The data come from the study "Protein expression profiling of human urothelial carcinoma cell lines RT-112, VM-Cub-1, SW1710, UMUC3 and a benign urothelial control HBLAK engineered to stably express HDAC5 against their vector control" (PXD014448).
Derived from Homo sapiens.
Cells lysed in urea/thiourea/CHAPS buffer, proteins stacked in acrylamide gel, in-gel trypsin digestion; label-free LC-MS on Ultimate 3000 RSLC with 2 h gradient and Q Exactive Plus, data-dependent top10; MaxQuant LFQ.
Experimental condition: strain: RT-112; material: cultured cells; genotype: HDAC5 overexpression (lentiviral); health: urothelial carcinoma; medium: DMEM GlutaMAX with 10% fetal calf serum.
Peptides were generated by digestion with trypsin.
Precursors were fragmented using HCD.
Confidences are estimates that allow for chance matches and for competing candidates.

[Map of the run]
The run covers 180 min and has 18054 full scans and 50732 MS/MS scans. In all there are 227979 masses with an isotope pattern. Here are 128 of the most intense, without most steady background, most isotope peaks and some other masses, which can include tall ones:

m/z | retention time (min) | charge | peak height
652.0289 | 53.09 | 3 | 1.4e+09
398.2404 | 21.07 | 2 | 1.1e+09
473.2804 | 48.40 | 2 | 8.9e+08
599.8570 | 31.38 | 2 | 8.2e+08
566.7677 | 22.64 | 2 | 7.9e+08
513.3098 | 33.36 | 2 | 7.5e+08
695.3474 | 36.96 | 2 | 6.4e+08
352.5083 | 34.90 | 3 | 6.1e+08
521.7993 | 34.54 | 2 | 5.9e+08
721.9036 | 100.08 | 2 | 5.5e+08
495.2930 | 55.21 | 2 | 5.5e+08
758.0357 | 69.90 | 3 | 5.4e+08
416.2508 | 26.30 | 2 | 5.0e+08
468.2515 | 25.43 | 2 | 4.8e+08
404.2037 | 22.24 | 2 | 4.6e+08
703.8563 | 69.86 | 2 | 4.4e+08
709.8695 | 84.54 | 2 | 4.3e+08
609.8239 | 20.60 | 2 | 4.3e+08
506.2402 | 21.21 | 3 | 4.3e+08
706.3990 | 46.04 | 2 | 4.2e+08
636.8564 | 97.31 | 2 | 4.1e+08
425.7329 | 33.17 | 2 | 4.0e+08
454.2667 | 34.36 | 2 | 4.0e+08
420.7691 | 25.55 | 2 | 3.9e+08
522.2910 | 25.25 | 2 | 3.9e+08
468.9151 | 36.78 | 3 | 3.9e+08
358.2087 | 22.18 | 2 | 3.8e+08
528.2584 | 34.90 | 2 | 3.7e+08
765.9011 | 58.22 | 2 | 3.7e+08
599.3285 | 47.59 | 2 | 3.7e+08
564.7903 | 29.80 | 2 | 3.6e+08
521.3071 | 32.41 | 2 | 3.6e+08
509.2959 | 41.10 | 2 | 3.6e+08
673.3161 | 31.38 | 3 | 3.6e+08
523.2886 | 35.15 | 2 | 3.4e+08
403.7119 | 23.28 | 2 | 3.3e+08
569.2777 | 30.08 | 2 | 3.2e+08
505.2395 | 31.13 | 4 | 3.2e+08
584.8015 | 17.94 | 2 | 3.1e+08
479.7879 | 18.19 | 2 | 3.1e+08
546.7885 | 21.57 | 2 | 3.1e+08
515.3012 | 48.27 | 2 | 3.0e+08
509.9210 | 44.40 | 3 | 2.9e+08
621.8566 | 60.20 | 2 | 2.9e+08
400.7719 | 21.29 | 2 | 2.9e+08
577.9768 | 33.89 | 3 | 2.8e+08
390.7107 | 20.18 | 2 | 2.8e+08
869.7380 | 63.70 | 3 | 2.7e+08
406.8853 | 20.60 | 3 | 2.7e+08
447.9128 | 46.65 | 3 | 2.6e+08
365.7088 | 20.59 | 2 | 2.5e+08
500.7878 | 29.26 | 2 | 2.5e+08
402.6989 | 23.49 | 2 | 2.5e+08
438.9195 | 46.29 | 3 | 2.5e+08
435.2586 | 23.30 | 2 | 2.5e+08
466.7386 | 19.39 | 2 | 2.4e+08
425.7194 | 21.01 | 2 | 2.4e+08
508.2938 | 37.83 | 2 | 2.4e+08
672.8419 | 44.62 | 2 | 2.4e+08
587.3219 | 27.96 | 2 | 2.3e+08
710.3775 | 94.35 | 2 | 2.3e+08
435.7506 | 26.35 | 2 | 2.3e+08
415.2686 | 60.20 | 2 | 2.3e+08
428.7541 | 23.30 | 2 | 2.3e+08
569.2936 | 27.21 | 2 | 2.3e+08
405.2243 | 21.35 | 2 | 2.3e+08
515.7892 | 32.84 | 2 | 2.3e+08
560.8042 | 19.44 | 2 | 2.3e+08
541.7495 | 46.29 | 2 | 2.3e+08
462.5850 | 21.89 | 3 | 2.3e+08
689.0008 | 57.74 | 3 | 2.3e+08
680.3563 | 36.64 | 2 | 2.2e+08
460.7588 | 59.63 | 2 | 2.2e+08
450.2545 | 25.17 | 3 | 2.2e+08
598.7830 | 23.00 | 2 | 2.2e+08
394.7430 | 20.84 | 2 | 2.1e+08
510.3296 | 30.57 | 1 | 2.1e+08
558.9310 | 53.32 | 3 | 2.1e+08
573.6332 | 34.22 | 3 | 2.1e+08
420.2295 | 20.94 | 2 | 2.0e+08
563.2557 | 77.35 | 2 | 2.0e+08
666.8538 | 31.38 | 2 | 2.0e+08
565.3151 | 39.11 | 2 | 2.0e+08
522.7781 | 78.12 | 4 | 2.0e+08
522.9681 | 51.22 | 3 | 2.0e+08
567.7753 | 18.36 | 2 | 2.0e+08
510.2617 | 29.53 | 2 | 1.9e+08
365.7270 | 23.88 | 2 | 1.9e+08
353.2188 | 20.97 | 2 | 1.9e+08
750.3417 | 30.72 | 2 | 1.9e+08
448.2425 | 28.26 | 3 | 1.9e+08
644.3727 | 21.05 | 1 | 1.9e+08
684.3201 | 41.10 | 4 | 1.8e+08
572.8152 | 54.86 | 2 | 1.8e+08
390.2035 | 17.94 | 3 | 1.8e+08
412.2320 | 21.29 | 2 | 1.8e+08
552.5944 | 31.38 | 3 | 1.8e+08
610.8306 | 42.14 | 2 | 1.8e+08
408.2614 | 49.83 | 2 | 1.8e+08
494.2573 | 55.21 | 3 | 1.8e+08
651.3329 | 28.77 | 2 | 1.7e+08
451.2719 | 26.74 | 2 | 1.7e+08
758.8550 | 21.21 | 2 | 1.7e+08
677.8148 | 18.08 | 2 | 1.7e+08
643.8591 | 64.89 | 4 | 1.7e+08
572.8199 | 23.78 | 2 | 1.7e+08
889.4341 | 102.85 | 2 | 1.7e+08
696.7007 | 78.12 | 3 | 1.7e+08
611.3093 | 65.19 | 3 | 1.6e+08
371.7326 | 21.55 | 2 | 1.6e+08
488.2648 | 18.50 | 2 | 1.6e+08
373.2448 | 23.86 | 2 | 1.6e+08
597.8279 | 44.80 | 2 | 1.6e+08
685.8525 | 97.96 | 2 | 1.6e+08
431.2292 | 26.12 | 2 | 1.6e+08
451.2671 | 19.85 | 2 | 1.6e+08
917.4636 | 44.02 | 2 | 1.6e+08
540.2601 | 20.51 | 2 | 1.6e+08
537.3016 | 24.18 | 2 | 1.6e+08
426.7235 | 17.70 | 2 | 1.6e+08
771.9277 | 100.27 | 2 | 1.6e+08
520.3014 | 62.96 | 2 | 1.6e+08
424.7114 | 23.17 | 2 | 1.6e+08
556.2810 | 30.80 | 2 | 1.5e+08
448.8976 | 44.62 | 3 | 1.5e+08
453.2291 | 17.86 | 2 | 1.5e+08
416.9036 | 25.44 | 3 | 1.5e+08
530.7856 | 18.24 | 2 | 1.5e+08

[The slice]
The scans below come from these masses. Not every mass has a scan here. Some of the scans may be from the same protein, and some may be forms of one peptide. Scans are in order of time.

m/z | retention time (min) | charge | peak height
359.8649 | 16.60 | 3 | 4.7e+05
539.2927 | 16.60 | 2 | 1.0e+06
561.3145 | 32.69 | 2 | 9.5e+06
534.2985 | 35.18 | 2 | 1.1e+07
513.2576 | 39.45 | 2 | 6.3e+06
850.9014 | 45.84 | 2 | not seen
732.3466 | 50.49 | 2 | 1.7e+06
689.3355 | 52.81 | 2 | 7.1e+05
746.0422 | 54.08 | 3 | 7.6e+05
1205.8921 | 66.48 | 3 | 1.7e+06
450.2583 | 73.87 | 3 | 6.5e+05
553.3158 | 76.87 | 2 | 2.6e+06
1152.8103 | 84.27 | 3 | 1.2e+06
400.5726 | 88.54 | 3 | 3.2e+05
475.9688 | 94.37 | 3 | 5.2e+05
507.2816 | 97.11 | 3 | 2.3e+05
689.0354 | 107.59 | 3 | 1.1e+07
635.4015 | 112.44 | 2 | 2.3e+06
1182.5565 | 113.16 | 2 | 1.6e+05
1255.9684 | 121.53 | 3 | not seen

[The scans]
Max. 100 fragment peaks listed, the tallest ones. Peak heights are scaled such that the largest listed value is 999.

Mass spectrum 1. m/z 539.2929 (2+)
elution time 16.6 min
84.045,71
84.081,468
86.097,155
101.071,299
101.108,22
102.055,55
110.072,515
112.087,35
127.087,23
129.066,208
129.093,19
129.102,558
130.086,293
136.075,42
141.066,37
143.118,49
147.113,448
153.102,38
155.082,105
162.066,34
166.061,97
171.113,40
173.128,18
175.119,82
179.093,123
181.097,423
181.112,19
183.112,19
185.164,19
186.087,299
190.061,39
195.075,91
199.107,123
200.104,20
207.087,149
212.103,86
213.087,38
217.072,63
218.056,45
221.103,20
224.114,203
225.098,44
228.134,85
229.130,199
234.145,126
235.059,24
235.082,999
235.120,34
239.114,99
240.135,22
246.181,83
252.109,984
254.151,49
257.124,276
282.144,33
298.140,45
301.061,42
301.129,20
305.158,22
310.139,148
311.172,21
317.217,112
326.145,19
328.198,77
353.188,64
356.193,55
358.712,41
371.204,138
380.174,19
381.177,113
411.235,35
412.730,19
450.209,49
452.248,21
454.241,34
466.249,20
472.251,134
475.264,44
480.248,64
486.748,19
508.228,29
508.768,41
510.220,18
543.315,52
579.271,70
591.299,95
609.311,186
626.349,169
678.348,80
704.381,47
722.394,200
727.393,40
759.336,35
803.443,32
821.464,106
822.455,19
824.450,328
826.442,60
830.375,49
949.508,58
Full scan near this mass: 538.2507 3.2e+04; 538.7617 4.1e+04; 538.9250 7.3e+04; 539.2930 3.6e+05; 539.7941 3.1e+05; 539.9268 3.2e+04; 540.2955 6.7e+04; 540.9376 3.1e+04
Assigned peaks:
147.113 → y_1 +K
234.145 → y_2 +S
371.204 → y_3 +H
472.251 → y_4 +T
609.311 → y_5 +H
305.158 → y_5(2+)
722.394 → y_6 +I
821.464 → y_7 +V
411.235 → y_7(2+)
475.264 → y_9(2+) +GA
129.066 → b_2 +GA
186.087 → b_3 +G
257.124 → b_4 +A
356.193 → b_5 +V
129.102 → y_1-H2O
130.086 → y_1-NH3
454.241 → y_4-H2O
591.299 → y_5-H2O
704.381 → y_6-H2O
239.114 → b_4-H2O
101.071 → a_2
229.130 → a_4
328.198 → a_5
200.104 → int. AGA
228.134 → int. GAV
326.145 → int. THS
84.081 → K-NH3 immonium
86.097 → L/I immonium
101.108 → K immonium
110.072 → H immonium
Proposed peptide: GAGAVIHTHSK, probability 0.99
From: Methylthioribulose-1-phosphate dehydratase (APIP, Q96GX9)

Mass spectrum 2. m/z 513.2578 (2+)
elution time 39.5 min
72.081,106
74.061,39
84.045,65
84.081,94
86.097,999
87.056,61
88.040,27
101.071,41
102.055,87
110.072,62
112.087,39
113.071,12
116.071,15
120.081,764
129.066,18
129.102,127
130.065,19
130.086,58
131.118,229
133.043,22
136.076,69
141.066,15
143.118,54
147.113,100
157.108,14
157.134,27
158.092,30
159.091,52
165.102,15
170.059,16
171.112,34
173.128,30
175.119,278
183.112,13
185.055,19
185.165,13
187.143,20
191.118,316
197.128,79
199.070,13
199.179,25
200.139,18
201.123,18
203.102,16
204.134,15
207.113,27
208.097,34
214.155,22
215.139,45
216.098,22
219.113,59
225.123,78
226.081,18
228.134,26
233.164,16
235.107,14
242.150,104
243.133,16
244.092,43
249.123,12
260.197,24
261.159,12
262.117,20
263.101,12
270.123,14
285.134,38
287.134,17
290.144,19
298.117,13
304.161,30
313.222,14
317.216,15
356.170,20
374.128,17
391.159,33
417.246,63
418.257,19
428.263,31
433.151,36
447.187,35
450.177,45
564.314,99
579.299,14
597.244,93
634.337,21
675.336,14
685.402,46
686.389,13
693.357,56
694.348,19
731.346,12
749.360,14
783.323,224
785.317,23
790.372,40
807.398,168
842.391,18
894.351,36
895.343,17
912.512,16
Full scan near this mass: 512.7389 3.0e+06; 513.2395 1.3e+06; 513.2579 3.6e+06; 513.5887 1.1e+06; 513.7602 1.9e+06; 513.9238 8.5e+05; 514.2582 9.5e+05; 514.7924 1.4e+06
Assigned peaks:
175.119 → y_1 +R
304.161 → y_2 +E
417.246 → y_3 +L
564.314 → y_4 +F
693.357 → y_5 +E
807.398 → y_6 +N
219.113 → b_2 +AF
157.108 → y_1-H2O
158.092 → y_1-NH3
287.134 → y_2-NH3
790.372 → y_6-NH3
191.118 → a_2
215.139 → int. LE-CO
216.098 → int. NE-CO
225.123 → int. LE-H2O
226.081 → int. NE-H2O
233.164 → int. FL-CO
243.133 → int. LE
244.092 → int. NE
261.159 → int. FL
262.117 → int. FN
391.159 → int. FNE
84.045 → E-H2O immonium
86.097 → L/I immonium
87.056 → N immonium
102.055 → E immonium
112.087 → R-NH3 immonium
120.081 → F immonium
Proposed peptide: AFNEFLER, probability 0.99
From: Tumor necrosis factor alpha-induced protein 2 (TNFAIP2, Q03169)

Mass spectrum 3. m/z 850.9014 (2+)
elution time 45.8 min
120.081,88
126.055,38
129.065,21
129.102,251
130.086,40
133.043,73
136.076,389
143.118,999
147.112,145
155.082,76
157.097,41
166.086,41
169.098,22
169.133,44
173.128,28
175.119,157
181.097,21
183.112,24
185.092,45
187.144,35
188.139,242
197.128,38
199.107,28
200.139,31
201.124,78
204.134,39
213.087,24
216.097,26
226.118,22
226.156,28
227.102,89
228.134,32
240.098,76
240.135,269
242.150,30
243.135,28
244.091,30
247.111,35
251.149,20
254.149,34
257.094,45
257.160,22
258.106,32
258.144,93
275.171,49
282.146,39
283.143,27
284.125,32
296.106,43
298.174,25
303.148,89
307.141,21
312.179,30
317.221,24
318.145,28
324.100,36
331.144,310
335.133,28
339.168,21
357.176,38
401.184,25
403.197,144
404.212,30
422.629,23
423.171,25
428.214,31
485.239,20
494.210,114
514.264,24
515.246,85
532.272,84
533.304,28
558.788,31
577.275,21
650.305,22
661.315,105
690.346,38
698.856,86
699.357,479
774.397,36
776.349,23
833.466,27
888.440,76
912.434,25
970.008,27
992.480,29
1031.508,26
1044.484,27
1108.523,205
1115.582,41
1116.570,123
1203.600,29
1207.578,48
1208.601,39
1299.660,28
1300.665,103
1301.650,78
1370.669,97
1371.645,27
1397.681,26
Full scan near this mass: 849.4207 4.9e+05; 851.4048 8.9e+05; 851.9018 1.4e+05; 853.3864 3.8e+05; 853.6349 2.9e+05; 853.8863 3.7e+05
Assigned peaks:
147.112 → y_1 +K
275.171 → y_2 +Q
404.212 → y_3 +E
532.272 → y_4 +Q
661.315 → y_5 +E
774.397 → y_6 +I
888.440 → y_7 +N
1108.523 → y_9 +GY
1207.578 → y_10 +V
1370.669 → y_11 +Y
331.144 → b_2 +(+57.02)-LC(+57.02)
494.210 → b_3 +Y
650.305 → b_5 +VG
129.102 → y_1-H2O
130.086 → y_1-NH3
257.160 → y_2-H2O
258.144 → y_2-NH3
514.264 → y_4-H2O
515.246 → y_4-NH3
143.118 → a_1
303.148 → a_2
157.097 → int. VG
200.139 → int. NI-CO
228.134 → int. NI
240.098 → int. EQ-H2O
243.135 → int. IE
258.106 → int. EQ
296.106 → int. C(+57.02)Y-CO
324.100 → int. C(+57.02)Y
335.133 → int. GYN
339.168 → int. NIE-H2O
357.176 → int. NIE
423.171 → int. C(+57.02)YV
133.043 → C(cam) immonium
136.076 → Y immonium
Proposed peptide: (+57.02)-LC(+57.02)YVGYNIEQEQK, probability 0.90
From: Actin-related protein 2 (ACTR2, P61160)

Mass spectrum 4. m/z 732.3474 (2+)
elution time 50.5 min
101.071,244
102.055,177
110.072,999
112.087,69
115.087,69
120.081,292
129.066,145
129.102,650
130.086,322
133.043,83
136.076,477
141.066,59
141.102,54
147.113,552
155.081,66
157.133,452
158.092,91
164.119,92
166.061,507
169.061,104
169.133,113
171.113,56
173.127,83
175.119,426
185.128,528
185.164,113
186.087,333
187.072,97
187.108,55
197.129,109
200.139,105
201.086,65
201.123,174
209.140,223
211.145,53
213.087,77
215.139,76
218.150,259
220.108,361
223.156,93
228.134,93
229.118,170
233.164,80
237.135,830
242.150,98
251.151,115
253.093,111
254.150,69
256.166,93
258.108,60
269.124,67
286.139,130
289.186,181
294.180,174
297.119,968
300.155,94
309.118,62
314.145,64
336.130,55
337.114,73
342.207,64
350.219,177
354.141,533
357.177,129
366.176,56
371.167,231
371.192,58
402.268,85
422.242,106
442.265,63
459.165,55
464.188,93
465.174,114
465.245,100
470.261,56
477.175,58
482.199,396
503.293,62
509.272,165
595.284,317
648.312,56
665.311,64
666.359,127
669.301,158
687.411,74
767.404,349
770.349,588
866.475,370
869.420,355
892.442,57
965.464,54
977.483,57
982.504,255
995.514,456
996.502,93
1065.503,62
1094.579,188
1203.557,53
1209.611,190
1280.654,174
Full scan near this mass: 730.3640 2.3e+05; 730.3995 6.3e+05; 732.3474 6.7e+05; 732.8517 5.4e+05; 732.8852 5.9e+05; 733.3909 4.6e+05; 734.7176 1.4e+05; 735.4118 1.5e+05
Assigned peaks:
147.113 → y_1 +K
294.180 → y_2 +F
422.242 → y_4 +GA
509.272 → y_5 +S
669.301 → y_6 +C(+57.02)
770.349 → y_7 +T
869.420 → y_8 +V
982.504 → y_9 +L
169.061 → b_2 +(-17.03)-QG
297.119 → b_3 +Q
354.141 → b_4 +G
482.199 → b_5 +Q
595.284 → b_6 +L
129.102 → y_1-H2O
130.086 → y_1-NH3
336.130 → b_4-H2O
337.114 → b_4-NH3
464.188 → b_5-H2O
465.174 → b_5-NH3
141.066 → a_2
269.124 → a_3
314.145 → int. QGQ
371.167 → int. GQGQ
442.265 → int. QLVT
101.071 → Q immonium
120.081 → F immonium
133.043 → C(cam) immonium
Proposed peptide: (-17.03)-QGQGQLVTC(+57.02)SGAFK, probability 0.90
From: DNA damage-binding protein 1 (DDB1, Q16531)

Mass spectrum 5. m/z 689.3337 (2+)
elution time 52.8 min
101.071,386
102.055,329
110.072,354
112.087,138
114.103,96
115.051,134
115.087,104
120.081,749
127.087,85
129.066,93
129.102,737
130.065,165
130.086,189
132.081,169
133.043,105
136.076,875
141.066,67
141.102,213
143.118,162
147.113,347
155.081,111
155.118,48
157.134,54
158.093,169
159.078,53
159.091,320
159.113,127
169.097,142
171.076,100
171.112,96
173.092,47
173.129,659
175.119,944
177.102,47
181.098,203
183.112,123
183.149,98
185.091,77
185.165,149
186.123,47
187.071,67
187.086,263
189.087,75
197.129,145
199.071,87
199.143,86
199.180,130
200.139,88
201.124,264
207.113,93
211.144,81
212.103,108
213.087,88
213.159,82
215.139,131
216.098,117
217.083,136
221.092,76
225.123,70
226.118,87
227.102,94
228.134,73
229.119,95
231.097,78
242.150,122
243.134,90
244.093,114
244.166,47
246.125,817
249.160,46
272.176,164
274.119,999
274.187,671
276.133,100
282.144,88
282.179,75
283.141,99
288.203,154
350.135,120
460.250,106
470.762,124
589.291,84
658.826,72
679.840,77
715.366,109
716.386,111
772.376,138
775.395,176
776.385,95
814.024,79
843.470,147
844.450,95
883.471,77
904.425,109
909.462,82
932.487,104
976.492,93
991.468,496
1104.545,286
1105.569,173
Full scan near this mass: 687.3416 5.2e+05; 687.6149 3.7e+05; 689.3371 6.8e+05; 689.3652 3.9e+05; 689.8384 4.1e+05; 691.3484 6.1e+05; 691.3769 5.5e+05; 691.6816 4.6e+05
Assigned peaks:
175.119 → y_1 +R
274.187 → y_2 +V
460.250 → y_4 +AD
589.291 → y_5 +E
775.395 → y_7 +SV
904.425 → y_8 +E
991.468 → y_9 +S
1104.545 → y_10 +I
274.119 → b_2 +SW
158.093 → y_1-NH3
246.125 → a_2
102.055 → E immonium
112.087 → R-NH3 immonium
159.091 → W immonium
Proposed peptide: SWISESVEADVR, probability 0.99
From: Isoform 2 of Fibroblast growth factor receptor 3 (FGFR3, P22607-2)

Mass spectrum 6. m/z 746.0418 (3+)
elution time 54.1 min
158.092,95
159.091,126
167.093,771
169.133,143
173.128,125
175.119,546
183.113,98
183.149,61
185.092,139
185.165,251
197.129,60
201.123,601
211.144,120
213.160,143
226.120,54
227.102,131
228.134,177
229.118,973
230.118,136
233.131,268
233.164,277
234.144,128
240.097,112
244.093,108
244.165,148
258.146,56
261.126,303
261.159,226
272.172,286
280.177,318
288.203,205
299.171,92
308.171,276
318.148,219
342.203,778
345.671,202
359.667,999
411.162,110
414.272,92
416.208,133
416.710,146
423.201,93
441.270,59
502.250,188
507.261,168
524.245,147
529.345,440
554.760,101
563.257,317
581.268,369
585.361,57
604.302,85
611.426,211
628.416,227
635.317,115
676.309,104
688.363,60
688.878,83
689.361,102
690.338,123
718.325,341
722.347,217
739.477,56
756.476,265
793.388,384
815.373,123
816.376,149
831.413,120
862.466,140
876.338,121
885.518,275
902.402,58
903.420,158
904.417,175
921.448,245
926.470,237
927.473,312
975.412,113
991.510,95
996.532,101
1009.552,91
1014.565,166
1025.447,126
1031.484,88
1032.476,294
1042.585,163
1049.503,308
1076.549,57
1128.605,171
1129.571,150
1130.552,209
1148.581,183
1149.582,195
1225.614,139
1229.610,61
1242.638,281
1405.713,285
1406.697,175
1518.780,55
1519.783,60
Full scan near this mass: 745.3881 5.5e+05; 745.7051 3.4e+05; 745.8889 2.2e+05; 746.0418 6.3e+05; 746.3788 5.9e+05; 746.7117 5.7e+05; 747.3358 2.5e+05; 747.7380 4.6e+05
Assigned peaks:
175.119 → y_1 +R
288.203 → y_2 +I
529.345 → y_5 +GLA
628.416 → y_6 +V
756.476 → y_7 +Q
885.518 → y_8 +E
1014.565 → y_9 +E
1128.605 → y_10 +N
1242.638 → y_11 +N
1405.713 → y_12 +Y
1518.780 → y_13 +L
308.171 → b_2 +(+57.02)-HI
423.201 → b_3 +D
581.268 → b_5 +SA
718.325 → b_6 +H
359.667 → b_6(2+)
831.413 → b_7 +L
416.208 → b_7(2+)
554.760 → b_9(2+) +YN
676.309 → b_11(2+) +NE
1031.484 → b_18(2+)
158.092 → y_1-NH3
996.532 → y_9-H2O
1225.614 → y_11-NH3
563.257 → b_5-H2O
167.093 → a_1
280.177 → a_2
411.162 → int. DSAH
1519.783 → y_13 13C
Proposed peptide: (+57.02)-HIDSAHLYNNEEQVGLAIR, probability 0.50 or H(+57.02)IDSAHLYNNEEQVGLAIR, probability 0.25
Same sequence; the site is what is uncertain.
From: Aldo-keto reductase family 1 member C1 (AKR1C1, Q04828) (or a close relative), if the peptide is right

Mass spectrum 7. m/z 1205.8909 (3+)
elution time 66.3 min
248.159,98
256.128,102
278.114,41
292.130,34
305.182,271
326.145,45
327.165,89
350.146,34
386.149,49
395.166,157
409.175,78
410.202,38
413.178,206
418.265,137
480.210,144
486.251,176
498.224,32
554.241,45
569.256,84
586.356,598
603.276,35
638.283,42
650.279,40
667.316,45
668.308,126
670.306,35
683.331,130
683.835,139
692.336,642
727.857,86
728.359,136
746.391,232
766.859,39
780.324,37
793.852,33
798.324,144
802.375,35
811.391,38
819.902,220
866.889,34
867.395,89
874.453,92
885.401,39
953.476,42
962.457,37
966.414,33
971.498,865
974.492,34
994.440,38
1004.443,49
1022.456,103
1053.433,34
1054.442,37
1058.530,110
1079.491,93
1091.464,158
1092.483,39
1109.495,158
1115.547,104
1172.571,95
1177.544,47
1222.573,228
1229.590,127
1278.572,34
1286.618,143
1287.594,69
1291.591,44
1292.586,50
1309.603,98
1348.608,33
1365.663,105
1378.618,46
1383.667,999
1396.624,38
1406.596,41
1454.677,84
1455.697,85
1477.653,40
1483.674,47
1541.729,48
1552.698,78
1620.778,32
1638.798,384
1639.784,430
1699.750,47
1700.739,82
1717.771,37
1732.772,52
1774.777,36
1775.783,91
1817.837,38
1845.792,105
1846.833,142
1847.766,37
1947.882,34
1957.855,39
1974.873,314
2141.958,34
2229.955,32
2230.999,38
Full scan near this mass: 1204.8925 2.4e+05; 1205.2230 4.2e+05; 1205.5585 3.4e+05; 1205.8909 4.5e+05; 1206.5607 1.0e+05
Assigned peaks: no assignments
Proposed peptide: no confident match

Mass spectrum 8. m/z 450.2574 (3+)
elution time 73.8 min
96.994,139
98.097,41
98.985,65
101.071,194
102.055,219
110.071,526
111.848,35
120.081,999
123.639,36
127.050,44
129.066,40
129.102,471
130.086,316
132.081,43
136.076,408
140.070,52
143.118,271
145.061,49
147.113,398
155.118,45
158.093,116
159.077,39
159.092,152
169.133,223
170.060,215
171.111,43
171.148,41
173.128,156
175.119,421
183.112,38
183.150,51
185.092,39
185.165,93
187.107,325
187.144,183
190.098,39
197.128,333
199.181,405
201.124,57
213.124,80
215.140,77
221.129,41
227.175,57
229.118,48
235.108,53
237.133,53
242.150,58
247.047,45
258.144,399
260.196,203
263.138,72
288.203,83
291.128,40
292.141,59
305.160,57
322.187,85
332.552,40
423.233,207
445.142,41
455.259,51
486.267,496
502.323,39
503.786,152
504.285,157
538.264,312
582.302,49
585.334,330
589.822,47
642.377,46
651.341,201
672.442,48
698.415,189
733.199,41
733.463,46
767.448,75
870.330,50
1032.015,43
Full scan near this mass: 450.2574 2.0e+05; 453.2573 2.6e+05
Assigned peaks:
175.119 → y_1 +R
322.187 → y_2 +F
423.233 → y_3 +T
538.264 → y_4 +D
651.341 → y_5 +L
486.267 → b_4
585.334 → b_5 +V
698.415 → b_6 +L
158.093 → y_1-NH3
305.160 → y_2-NH3
455.259 → b_8-NH3(2+)
120.081 → F immonium
Proposed peptide: TRIDVLLDTFR, probability 0.99
From: Activating signal cointegrator 1 complex subunit 1 (ASCC1, Q8N9N2)

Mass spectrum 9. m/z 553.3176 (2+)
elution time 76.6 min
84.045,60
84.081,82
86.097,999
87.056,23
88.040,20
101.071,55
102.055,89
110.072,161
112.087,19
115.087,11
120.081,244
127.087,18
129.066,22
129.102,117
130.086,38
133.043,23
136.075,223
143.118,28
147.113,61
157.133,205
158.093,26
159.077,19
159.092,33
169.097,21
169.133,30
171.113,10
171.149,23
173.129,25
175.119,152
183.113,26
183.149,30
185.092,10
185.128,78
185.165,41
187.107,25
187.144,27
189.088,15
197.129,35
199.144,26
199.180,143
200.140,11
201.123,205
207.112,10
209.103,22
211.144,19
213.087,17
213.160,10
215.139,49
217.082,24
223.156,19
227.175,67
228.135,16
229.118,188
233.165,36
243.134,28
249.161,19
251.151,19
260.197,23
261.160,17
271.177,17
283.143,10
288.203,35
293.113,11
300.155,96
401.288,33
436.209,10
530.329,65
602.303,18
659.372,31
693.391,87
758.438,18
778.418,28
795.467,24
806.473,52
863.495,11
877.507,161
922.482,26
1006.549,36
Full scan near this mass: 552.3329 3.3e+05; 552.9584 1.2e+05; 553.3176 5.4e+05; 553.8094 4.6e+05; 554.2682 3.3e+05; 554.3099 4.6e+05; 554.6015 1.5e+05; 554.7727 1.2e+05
Assigned peaks:
175.119 → y_1 +R
288.203 → y_2 +L
401.288 → y_3 +L
530.329 → y_4 +E
693.391 → y_5 +Y
806.473 → y_6 +L
877.507 → y_7 +A
1006.549 → y_8 +E
229.118 → b_2 +VE
300.155 → b_3 +A
158.093 → y_1-NH3
271.177 → y_2-NH3
201.123 → a_2
157.133 → int. AL-CO
185.128 → int. AL
199.180 → int. LL-CO
215.139 → int. EL-CO
227.175 → int. LL
243.134 → int. EL
293.113 → int. YE
84.045 → E-H2O immonium
86.097 → L/I immonium
102.055 → E immonium
112.087 → R-NH3 immonium
136.075 → Y immonium
Proposed peptide: VEALYELLR, probability 0.99
From: Tumor necrosis factor alpha-induced protein 2 (TNFAIP2, Q03169)

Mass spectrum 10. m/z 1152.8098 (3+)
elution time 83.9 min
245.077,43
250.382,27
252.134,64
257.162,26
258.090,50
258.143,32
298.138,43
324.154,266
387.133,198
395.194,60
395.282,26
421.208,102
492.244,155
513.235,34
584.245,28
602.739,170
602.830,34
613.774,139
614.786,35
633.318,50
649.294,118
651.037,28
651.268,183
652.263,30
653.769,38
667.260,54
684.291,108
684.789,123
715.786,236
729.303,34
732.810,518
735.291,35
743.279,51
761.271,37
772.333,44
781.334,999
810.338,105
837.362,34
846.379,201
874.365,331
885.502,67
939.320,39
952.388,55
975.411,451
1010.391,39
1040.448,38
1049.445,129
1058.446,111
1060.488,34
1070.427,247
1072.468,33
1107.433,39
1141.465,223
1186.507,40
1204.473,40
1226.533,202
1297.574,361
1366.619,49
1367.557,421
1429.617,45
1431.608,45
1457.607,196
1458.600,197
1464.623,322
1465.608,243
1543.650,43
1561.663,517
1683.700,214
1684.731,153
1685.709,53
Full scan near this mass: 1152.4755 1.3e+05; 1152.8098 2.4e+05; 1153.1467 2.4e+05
Assigned peaks:
1561.663 → y_32(2+)
1367.557 → b_16
258.143 → y_2-H2O
1070.427 → y_9-H2O
Proposed peptide: TSGSGTPSGSSADSSTSSSSSSSGVFSSSYAM(+15.99)EQEK as its M+2 isotope, probability 0.35 or TSGSGTPSGSSADSSTSSSSSSSGVFSSSYAM(+15.99)EQ(+0.98)EK as its M+1 isotope, probability 0.10
Either deamidation, or the instrument picked a heavier isotope.
From: Ubiquitin carboxyl-terminal hydrolase 24 (USP24, Q9UPU5), if the peptide is right

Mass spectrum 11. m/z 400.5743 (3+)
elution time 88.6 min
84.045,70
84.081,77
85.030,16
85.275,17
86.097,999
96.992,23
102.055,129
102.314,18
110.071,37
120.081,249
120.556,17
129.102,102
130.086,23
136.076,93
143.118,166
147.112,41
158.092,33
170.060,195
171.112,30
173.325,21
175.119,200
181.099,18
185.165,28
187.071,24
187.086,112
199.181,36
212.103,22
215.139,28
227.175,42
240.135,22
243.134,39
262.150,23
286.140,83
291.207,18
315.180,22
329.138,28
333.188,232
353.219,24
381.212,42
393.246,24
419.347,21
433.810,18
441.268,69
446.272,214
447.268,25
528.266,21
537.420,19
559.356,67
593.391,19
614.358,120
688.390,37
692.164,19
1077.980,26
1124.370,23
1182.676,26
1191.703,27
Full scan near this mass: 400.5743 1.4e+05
Assigned peaks:
175.119 → y_1 +R
262.150 → y_2 +S
333.188 → y_3 +A
446.272 → y_4 +L
559.356 → y_5 +I
187.071 → b_2 +EG
286.140 → b_3 +V
158.092 → y_1-NH3
315.180 → y_3-H2O
381.212 → b_4-H2O
102.055 → a_1
199.181 → int. II-CO
215.139 → int. IE-CO
227.175 → int. II
243.134 → int. IE
84.045 → E-H2O immonium
86.097 → L/I immonium
Proposed peptide: EGVIIEILASR, probability 0.90
From: Annexin A8 (ANXA8, P13928) (or a close relative)

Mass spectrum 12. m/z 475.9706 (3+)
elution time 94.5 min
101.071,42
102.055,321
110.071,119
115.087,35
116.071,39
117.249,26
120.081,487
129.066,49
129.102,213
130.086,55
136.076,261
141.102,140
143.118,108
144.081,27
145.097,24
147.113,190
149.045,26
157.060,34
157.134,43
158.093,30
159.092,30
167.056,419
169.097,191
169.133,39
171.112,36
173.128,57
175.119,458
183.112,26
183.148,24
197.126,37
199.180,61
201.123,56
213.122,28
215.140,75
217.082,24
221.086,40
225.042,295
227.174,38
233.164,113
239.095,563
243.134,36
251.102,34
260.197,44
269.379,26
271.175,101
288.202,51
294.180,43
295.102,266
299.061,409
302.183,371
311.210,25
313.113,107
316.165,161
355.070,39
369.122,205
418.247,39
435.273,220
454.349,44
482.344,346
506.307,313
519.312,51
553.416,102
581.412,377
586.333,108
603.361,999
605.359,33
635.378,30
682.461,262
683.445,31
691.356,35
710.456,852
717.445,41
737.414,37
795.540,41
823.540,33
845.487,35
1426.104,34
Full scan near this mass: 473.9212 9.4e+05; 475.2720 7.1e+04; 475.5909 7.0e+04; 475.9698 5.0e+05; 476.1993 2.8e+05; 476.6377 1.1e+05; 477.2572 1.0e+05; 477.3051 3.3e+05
Assigned peaks:
175.119 → y_1 +R
288.202 → y_2 +L
435.273 → y_3 +F
506.307 → y_4 +A
603.361 → y_5 +P
302.183 → y_5(2+)
845.487 → y_7 +EL
482.344 → b_4
581.412 → b_5 +V
710.456 → b_6 +E
823.540 → b_7 +L
158.093 → y_1-NH3
271.175 → y_2-NH3
418.247 → y_3-NH3
586.333 → y_5-NH3
120.081 → b_2-NH3(2+)
233.164 → b_4-NH3(2+)
454.349 → a_4
553.416 → a_5
682.461 → a_6
795.540 → a_7
141.102 → int. PA-CO
169.097 → int. PA
199.180 → int. LL-CO
215.140 → int. EL-CO
227.174 → int. LL
243.134 → int. EL
316.165 → int. PAF
102.055 → E immonium
Proposed peptide: RVLLVELPAFLR, probability 0.99
From: Tumor necrosis factor alpha-induced protein 2 (TNFAIP2, Q03169)

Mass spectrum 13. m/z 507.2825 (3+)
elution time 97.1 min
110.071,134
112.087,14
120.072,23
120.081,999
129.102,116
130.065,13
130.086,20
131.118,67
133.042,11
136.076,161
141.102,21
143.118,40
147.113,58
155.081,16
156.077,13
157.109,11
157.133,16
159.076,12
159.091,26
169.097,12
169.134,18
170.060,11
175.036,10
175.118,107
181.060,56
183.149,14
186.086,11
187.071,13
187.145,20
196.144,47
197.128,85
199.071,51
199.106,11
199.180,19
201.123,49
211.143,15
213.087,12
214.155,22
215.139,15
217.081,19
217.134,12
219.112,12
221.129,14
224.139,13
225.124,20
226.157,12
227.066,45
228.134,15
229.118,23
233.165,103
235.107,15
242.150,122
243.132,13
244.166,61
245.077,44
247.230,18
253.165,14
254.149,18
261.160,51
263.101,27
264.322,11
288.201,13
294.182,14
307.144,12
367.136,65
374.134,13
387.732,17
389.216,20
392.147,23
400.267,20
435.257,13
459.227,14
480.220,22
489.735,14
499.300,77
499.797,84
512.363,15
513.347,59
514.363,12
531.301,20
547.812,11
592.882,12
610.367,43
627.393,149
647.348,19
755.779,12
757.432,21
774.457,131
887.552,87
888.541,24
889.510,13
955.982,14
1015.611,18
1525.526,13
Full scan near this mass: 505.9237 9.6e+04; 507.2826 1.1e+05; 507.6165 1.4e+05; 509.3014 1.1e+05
Assigned peaks:
147.113 → y_1 +K
244.166 → y_2 +P
400.267 → y_3 +R
513.347 → y_4 +L
627.393 → y_5 +N
774.457 → y_6 +F
387.732 → y_6(2+)
887.552 → y_7 +L
1015.611 → y_8 +Q
245.077 → b_2 +ED
392.147 → b_3 +F
129.102 → y_1-H2O
130.086 → y_1-NH3
226.157 → y_2-H2O
610.367 → y_5-NH3
757.432 → y_6-NH3
499.797 → y_8-NH3(2+)
227.066 → b_2-H2O
374.134 → b_3-H2O
217.081 → a_2
214.155 → int. LQ-CO
228.134 → int. NL
233.165 → int. FL-CO
235.107 → int. DF-CO
242.150 → int. LQ
261.160 → int. FL
263.101 → int. DF
389.216 → int. FLQ
531.301 → int. FNLR
112.087 → R-NH3 immonium
120.081 → F immonium
Proposed peptide: EDFLQLFNLRPK, probability 0.99
From: Zinc finger protein 217 (ZNF217, O75362)

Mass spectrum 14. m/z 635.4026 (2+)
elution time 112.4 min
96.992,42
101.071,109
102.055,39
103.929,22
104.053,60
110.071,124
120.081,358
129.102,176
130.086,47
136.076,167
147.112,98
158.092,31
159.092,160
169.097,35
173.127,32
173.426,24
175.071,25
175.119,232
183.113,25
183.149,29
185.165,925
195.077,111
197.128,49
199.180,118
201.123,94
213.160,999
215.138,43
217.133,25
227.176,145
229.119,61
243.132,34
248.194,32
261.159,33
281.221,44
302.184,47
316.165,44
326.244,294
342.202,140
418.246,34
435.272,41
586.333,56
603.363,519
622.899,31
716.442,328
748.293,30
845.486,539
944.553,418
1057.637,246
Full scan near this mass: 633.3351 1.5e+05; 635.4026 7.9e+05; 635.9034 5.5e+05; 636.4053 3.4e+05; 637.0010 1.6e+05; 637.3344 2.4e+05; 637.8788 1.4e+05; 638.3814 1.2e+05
Against scan 12, the neutral mass is about 156.10 Da lighter. The peaks in common include scan 12's y_1, y_3, y_5, y_5(2+) and y_7. Moved by the same mass: that scan's b_4 to 326.244 (b_3 here).
Assigned peaks:
175.119 → y_1 +R
435.272 → y_3 +FL
603.363 → y_5 +PA
302.184 → y_5(2+)
716.442 → y_6 +L
845.486 → y_7 +E
944.553 → y_8 +V
1057.637 → y_9 +L
213.160 → b_2 +VL
326.244 → b_3 +L
158.092 → y_1-NH3
418.246 → y_3-NH3
586.333 → y_5-NH3
185.165 → a_2
169.097 → int. PA
199.180 → int. LL-CO
201.123 → int. VE-CO
215.138 → int. EL-CO
227.176 → int. LL
229.119 → int. VE
243.132 → int. EL
261.159 → int. FL
316.165 → int. PAF
342.202 → int. LVE
102.055 → E immonium
120.081 → F immonium
Proposed peptide: VLLVELPAFLR, probability 0.99
From: Tumor necrosis factor alpha-induced protein 2 (TNFAIP2, Q03169)

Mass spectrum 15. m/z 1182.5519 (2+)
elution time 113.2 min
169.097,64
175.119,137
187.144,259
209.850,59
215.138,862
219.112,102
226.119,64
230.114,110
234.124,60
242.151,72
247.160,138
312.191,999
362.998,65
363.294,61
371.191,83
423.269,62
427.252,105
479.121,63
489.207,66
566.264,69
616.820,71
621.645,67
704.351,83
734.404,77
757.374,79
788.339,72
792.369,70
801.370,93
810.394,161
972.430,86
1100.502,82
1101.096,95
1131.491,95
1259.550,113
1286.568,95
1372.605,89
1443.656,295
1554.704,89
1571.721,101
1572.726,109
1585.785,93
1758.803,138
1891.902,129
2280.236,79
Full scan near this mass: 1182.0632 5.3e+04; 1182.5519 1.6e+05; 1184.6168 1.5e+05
Assigned peaks:
312.191 → y_3 +PPV
1259.550 → y_11
1372.605 → y_12 +L
1443.656 → y_13 +A
1571.721 → y_14 +Q
215.138 → b_2 +TL
1891.902 → b_16
1554.704 → y_14-NH3
187.144 → a_2
1572.726 → y_14 13C
Proposed peptide: TLLDYWQALENSRGEDC(+57.02)PPV as its M+1 isotope, probability 0.90
From: Beta-1,3-galactosyltransferase 5 (B3GALT5, Q9Y2C3)

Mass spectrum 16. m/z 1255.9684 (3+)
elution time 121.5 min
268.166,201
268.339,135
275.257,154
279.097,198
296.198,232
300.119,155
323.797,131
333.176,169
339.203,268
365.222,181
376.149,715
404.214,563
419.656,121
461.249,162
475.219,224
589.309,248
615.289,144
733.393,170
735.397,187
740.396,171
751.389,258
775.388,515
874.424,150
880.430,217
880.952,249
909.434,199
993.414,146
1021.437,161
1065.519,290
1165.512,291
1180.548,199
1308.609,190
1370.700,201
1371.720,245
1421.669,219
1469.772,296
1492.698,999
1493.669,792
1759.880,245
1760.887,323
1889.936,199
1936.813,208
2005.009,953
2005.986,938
Assigned peaks:
333.176 → y_3 +GEK
404.214 → y_4 +A
751.389 → y_7 +LYA
1065.519 → y_10 +AQD
1180.548 → y_11 +D
1308.609 → y_12 +Q
1421.669 → y_13 +L
1759.880 → y_17
880.430 → y_17(2+)
1370.700 → b_12
1469.772 → b_13 +V
735.397 → b_13(2+)
2005.009 → b_18
733.393 → y_7-H2O
268.166 → int. PGL
339.203 → int. PGLA
1760.887 → y_17 13C
Proposed peptide: ILVC(+57.02)LLQGSRDDVSSFVDPGLALQDAQDLYAAGEK as its M+2 isotope, probability 0.90
From: Annexin A8 (ANXA8, P13928)

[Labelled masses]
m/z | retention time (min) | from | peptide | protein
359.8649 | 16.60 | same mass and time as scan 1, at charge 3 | GAGAVIHTHSK | APIP
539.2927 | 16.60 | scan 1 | GAGAVIHTHSK | APIP
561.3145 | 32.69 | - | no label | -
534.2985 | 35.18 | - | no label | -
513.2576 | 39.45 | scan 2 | AFNEFLER | TNFAIP2
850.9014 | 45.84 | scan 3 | (+57.02)-LC(+57.02)YVGYNIEQEQK | ACTR2
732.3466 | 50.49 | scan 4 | (-17.03)-QGQGQLVTC(+57.02)SGAFK | DDB1
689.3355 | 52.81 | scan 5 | SWISESVEADVR | FGFR3
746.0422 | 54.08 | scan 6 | (+57.02)-HIDSAHLYNNEEQVGLAIR (only a guess) | AKR1C1 (or a close relative), if the peptide is right
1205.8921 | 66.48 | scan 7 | no label | -
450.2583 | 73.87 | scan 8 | TRIDVLLDTFR | ASCC1
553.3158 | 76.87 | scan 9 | VEALYELLR | TNFAIP2
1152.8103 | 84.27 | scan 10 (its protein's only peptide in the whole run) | TSGSGTPSGSSADSSTSSSSSSSGVFSSSYAM(+15.99)EQEK as its M+2 isotope (only a guess) | USP24, if the peptide is right (rests on one peptide)
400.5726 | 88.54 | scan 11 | EGVIIEILASR | ANXA8 (or a close relative)
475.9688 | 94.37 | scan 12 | RVLLVELPAFLR | TNFAIP2
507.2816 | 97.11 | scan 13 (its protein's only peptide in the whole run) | EDFLQLFNLRPK | ZNF217 (rests on one peptide)
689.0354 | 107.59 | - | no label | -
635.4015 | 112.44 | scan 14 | VLLVELPAFLR | TNFAIP2
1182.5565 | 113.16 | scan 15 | TLLDYWQALENSRGEDC(+57.02)PPV as its M+1 isotope | B3GALT5
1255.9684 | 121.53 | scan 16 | ILVC(+57.02)LLQGSRDDVSSFVDPGLALQDAQDLYAAGEK as its M+2 isotope | ANXA8

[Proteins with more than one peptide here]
- Scans 2, 9, 12 and 14: 4 peptides of Tumor necrosis factor alpha-induced protein 2 (TNFAIP2, Q03169). These scans cover residues 125-133, 388-399 and 404-411 of its 654 residues.
- Scans 11 and 16: 2 peptides of Annexin A8 (ANXA8, P13928). These scans cover residues 113-123 and 158-192 of its 327 residues. 1 of the peptides could also come from a close relative.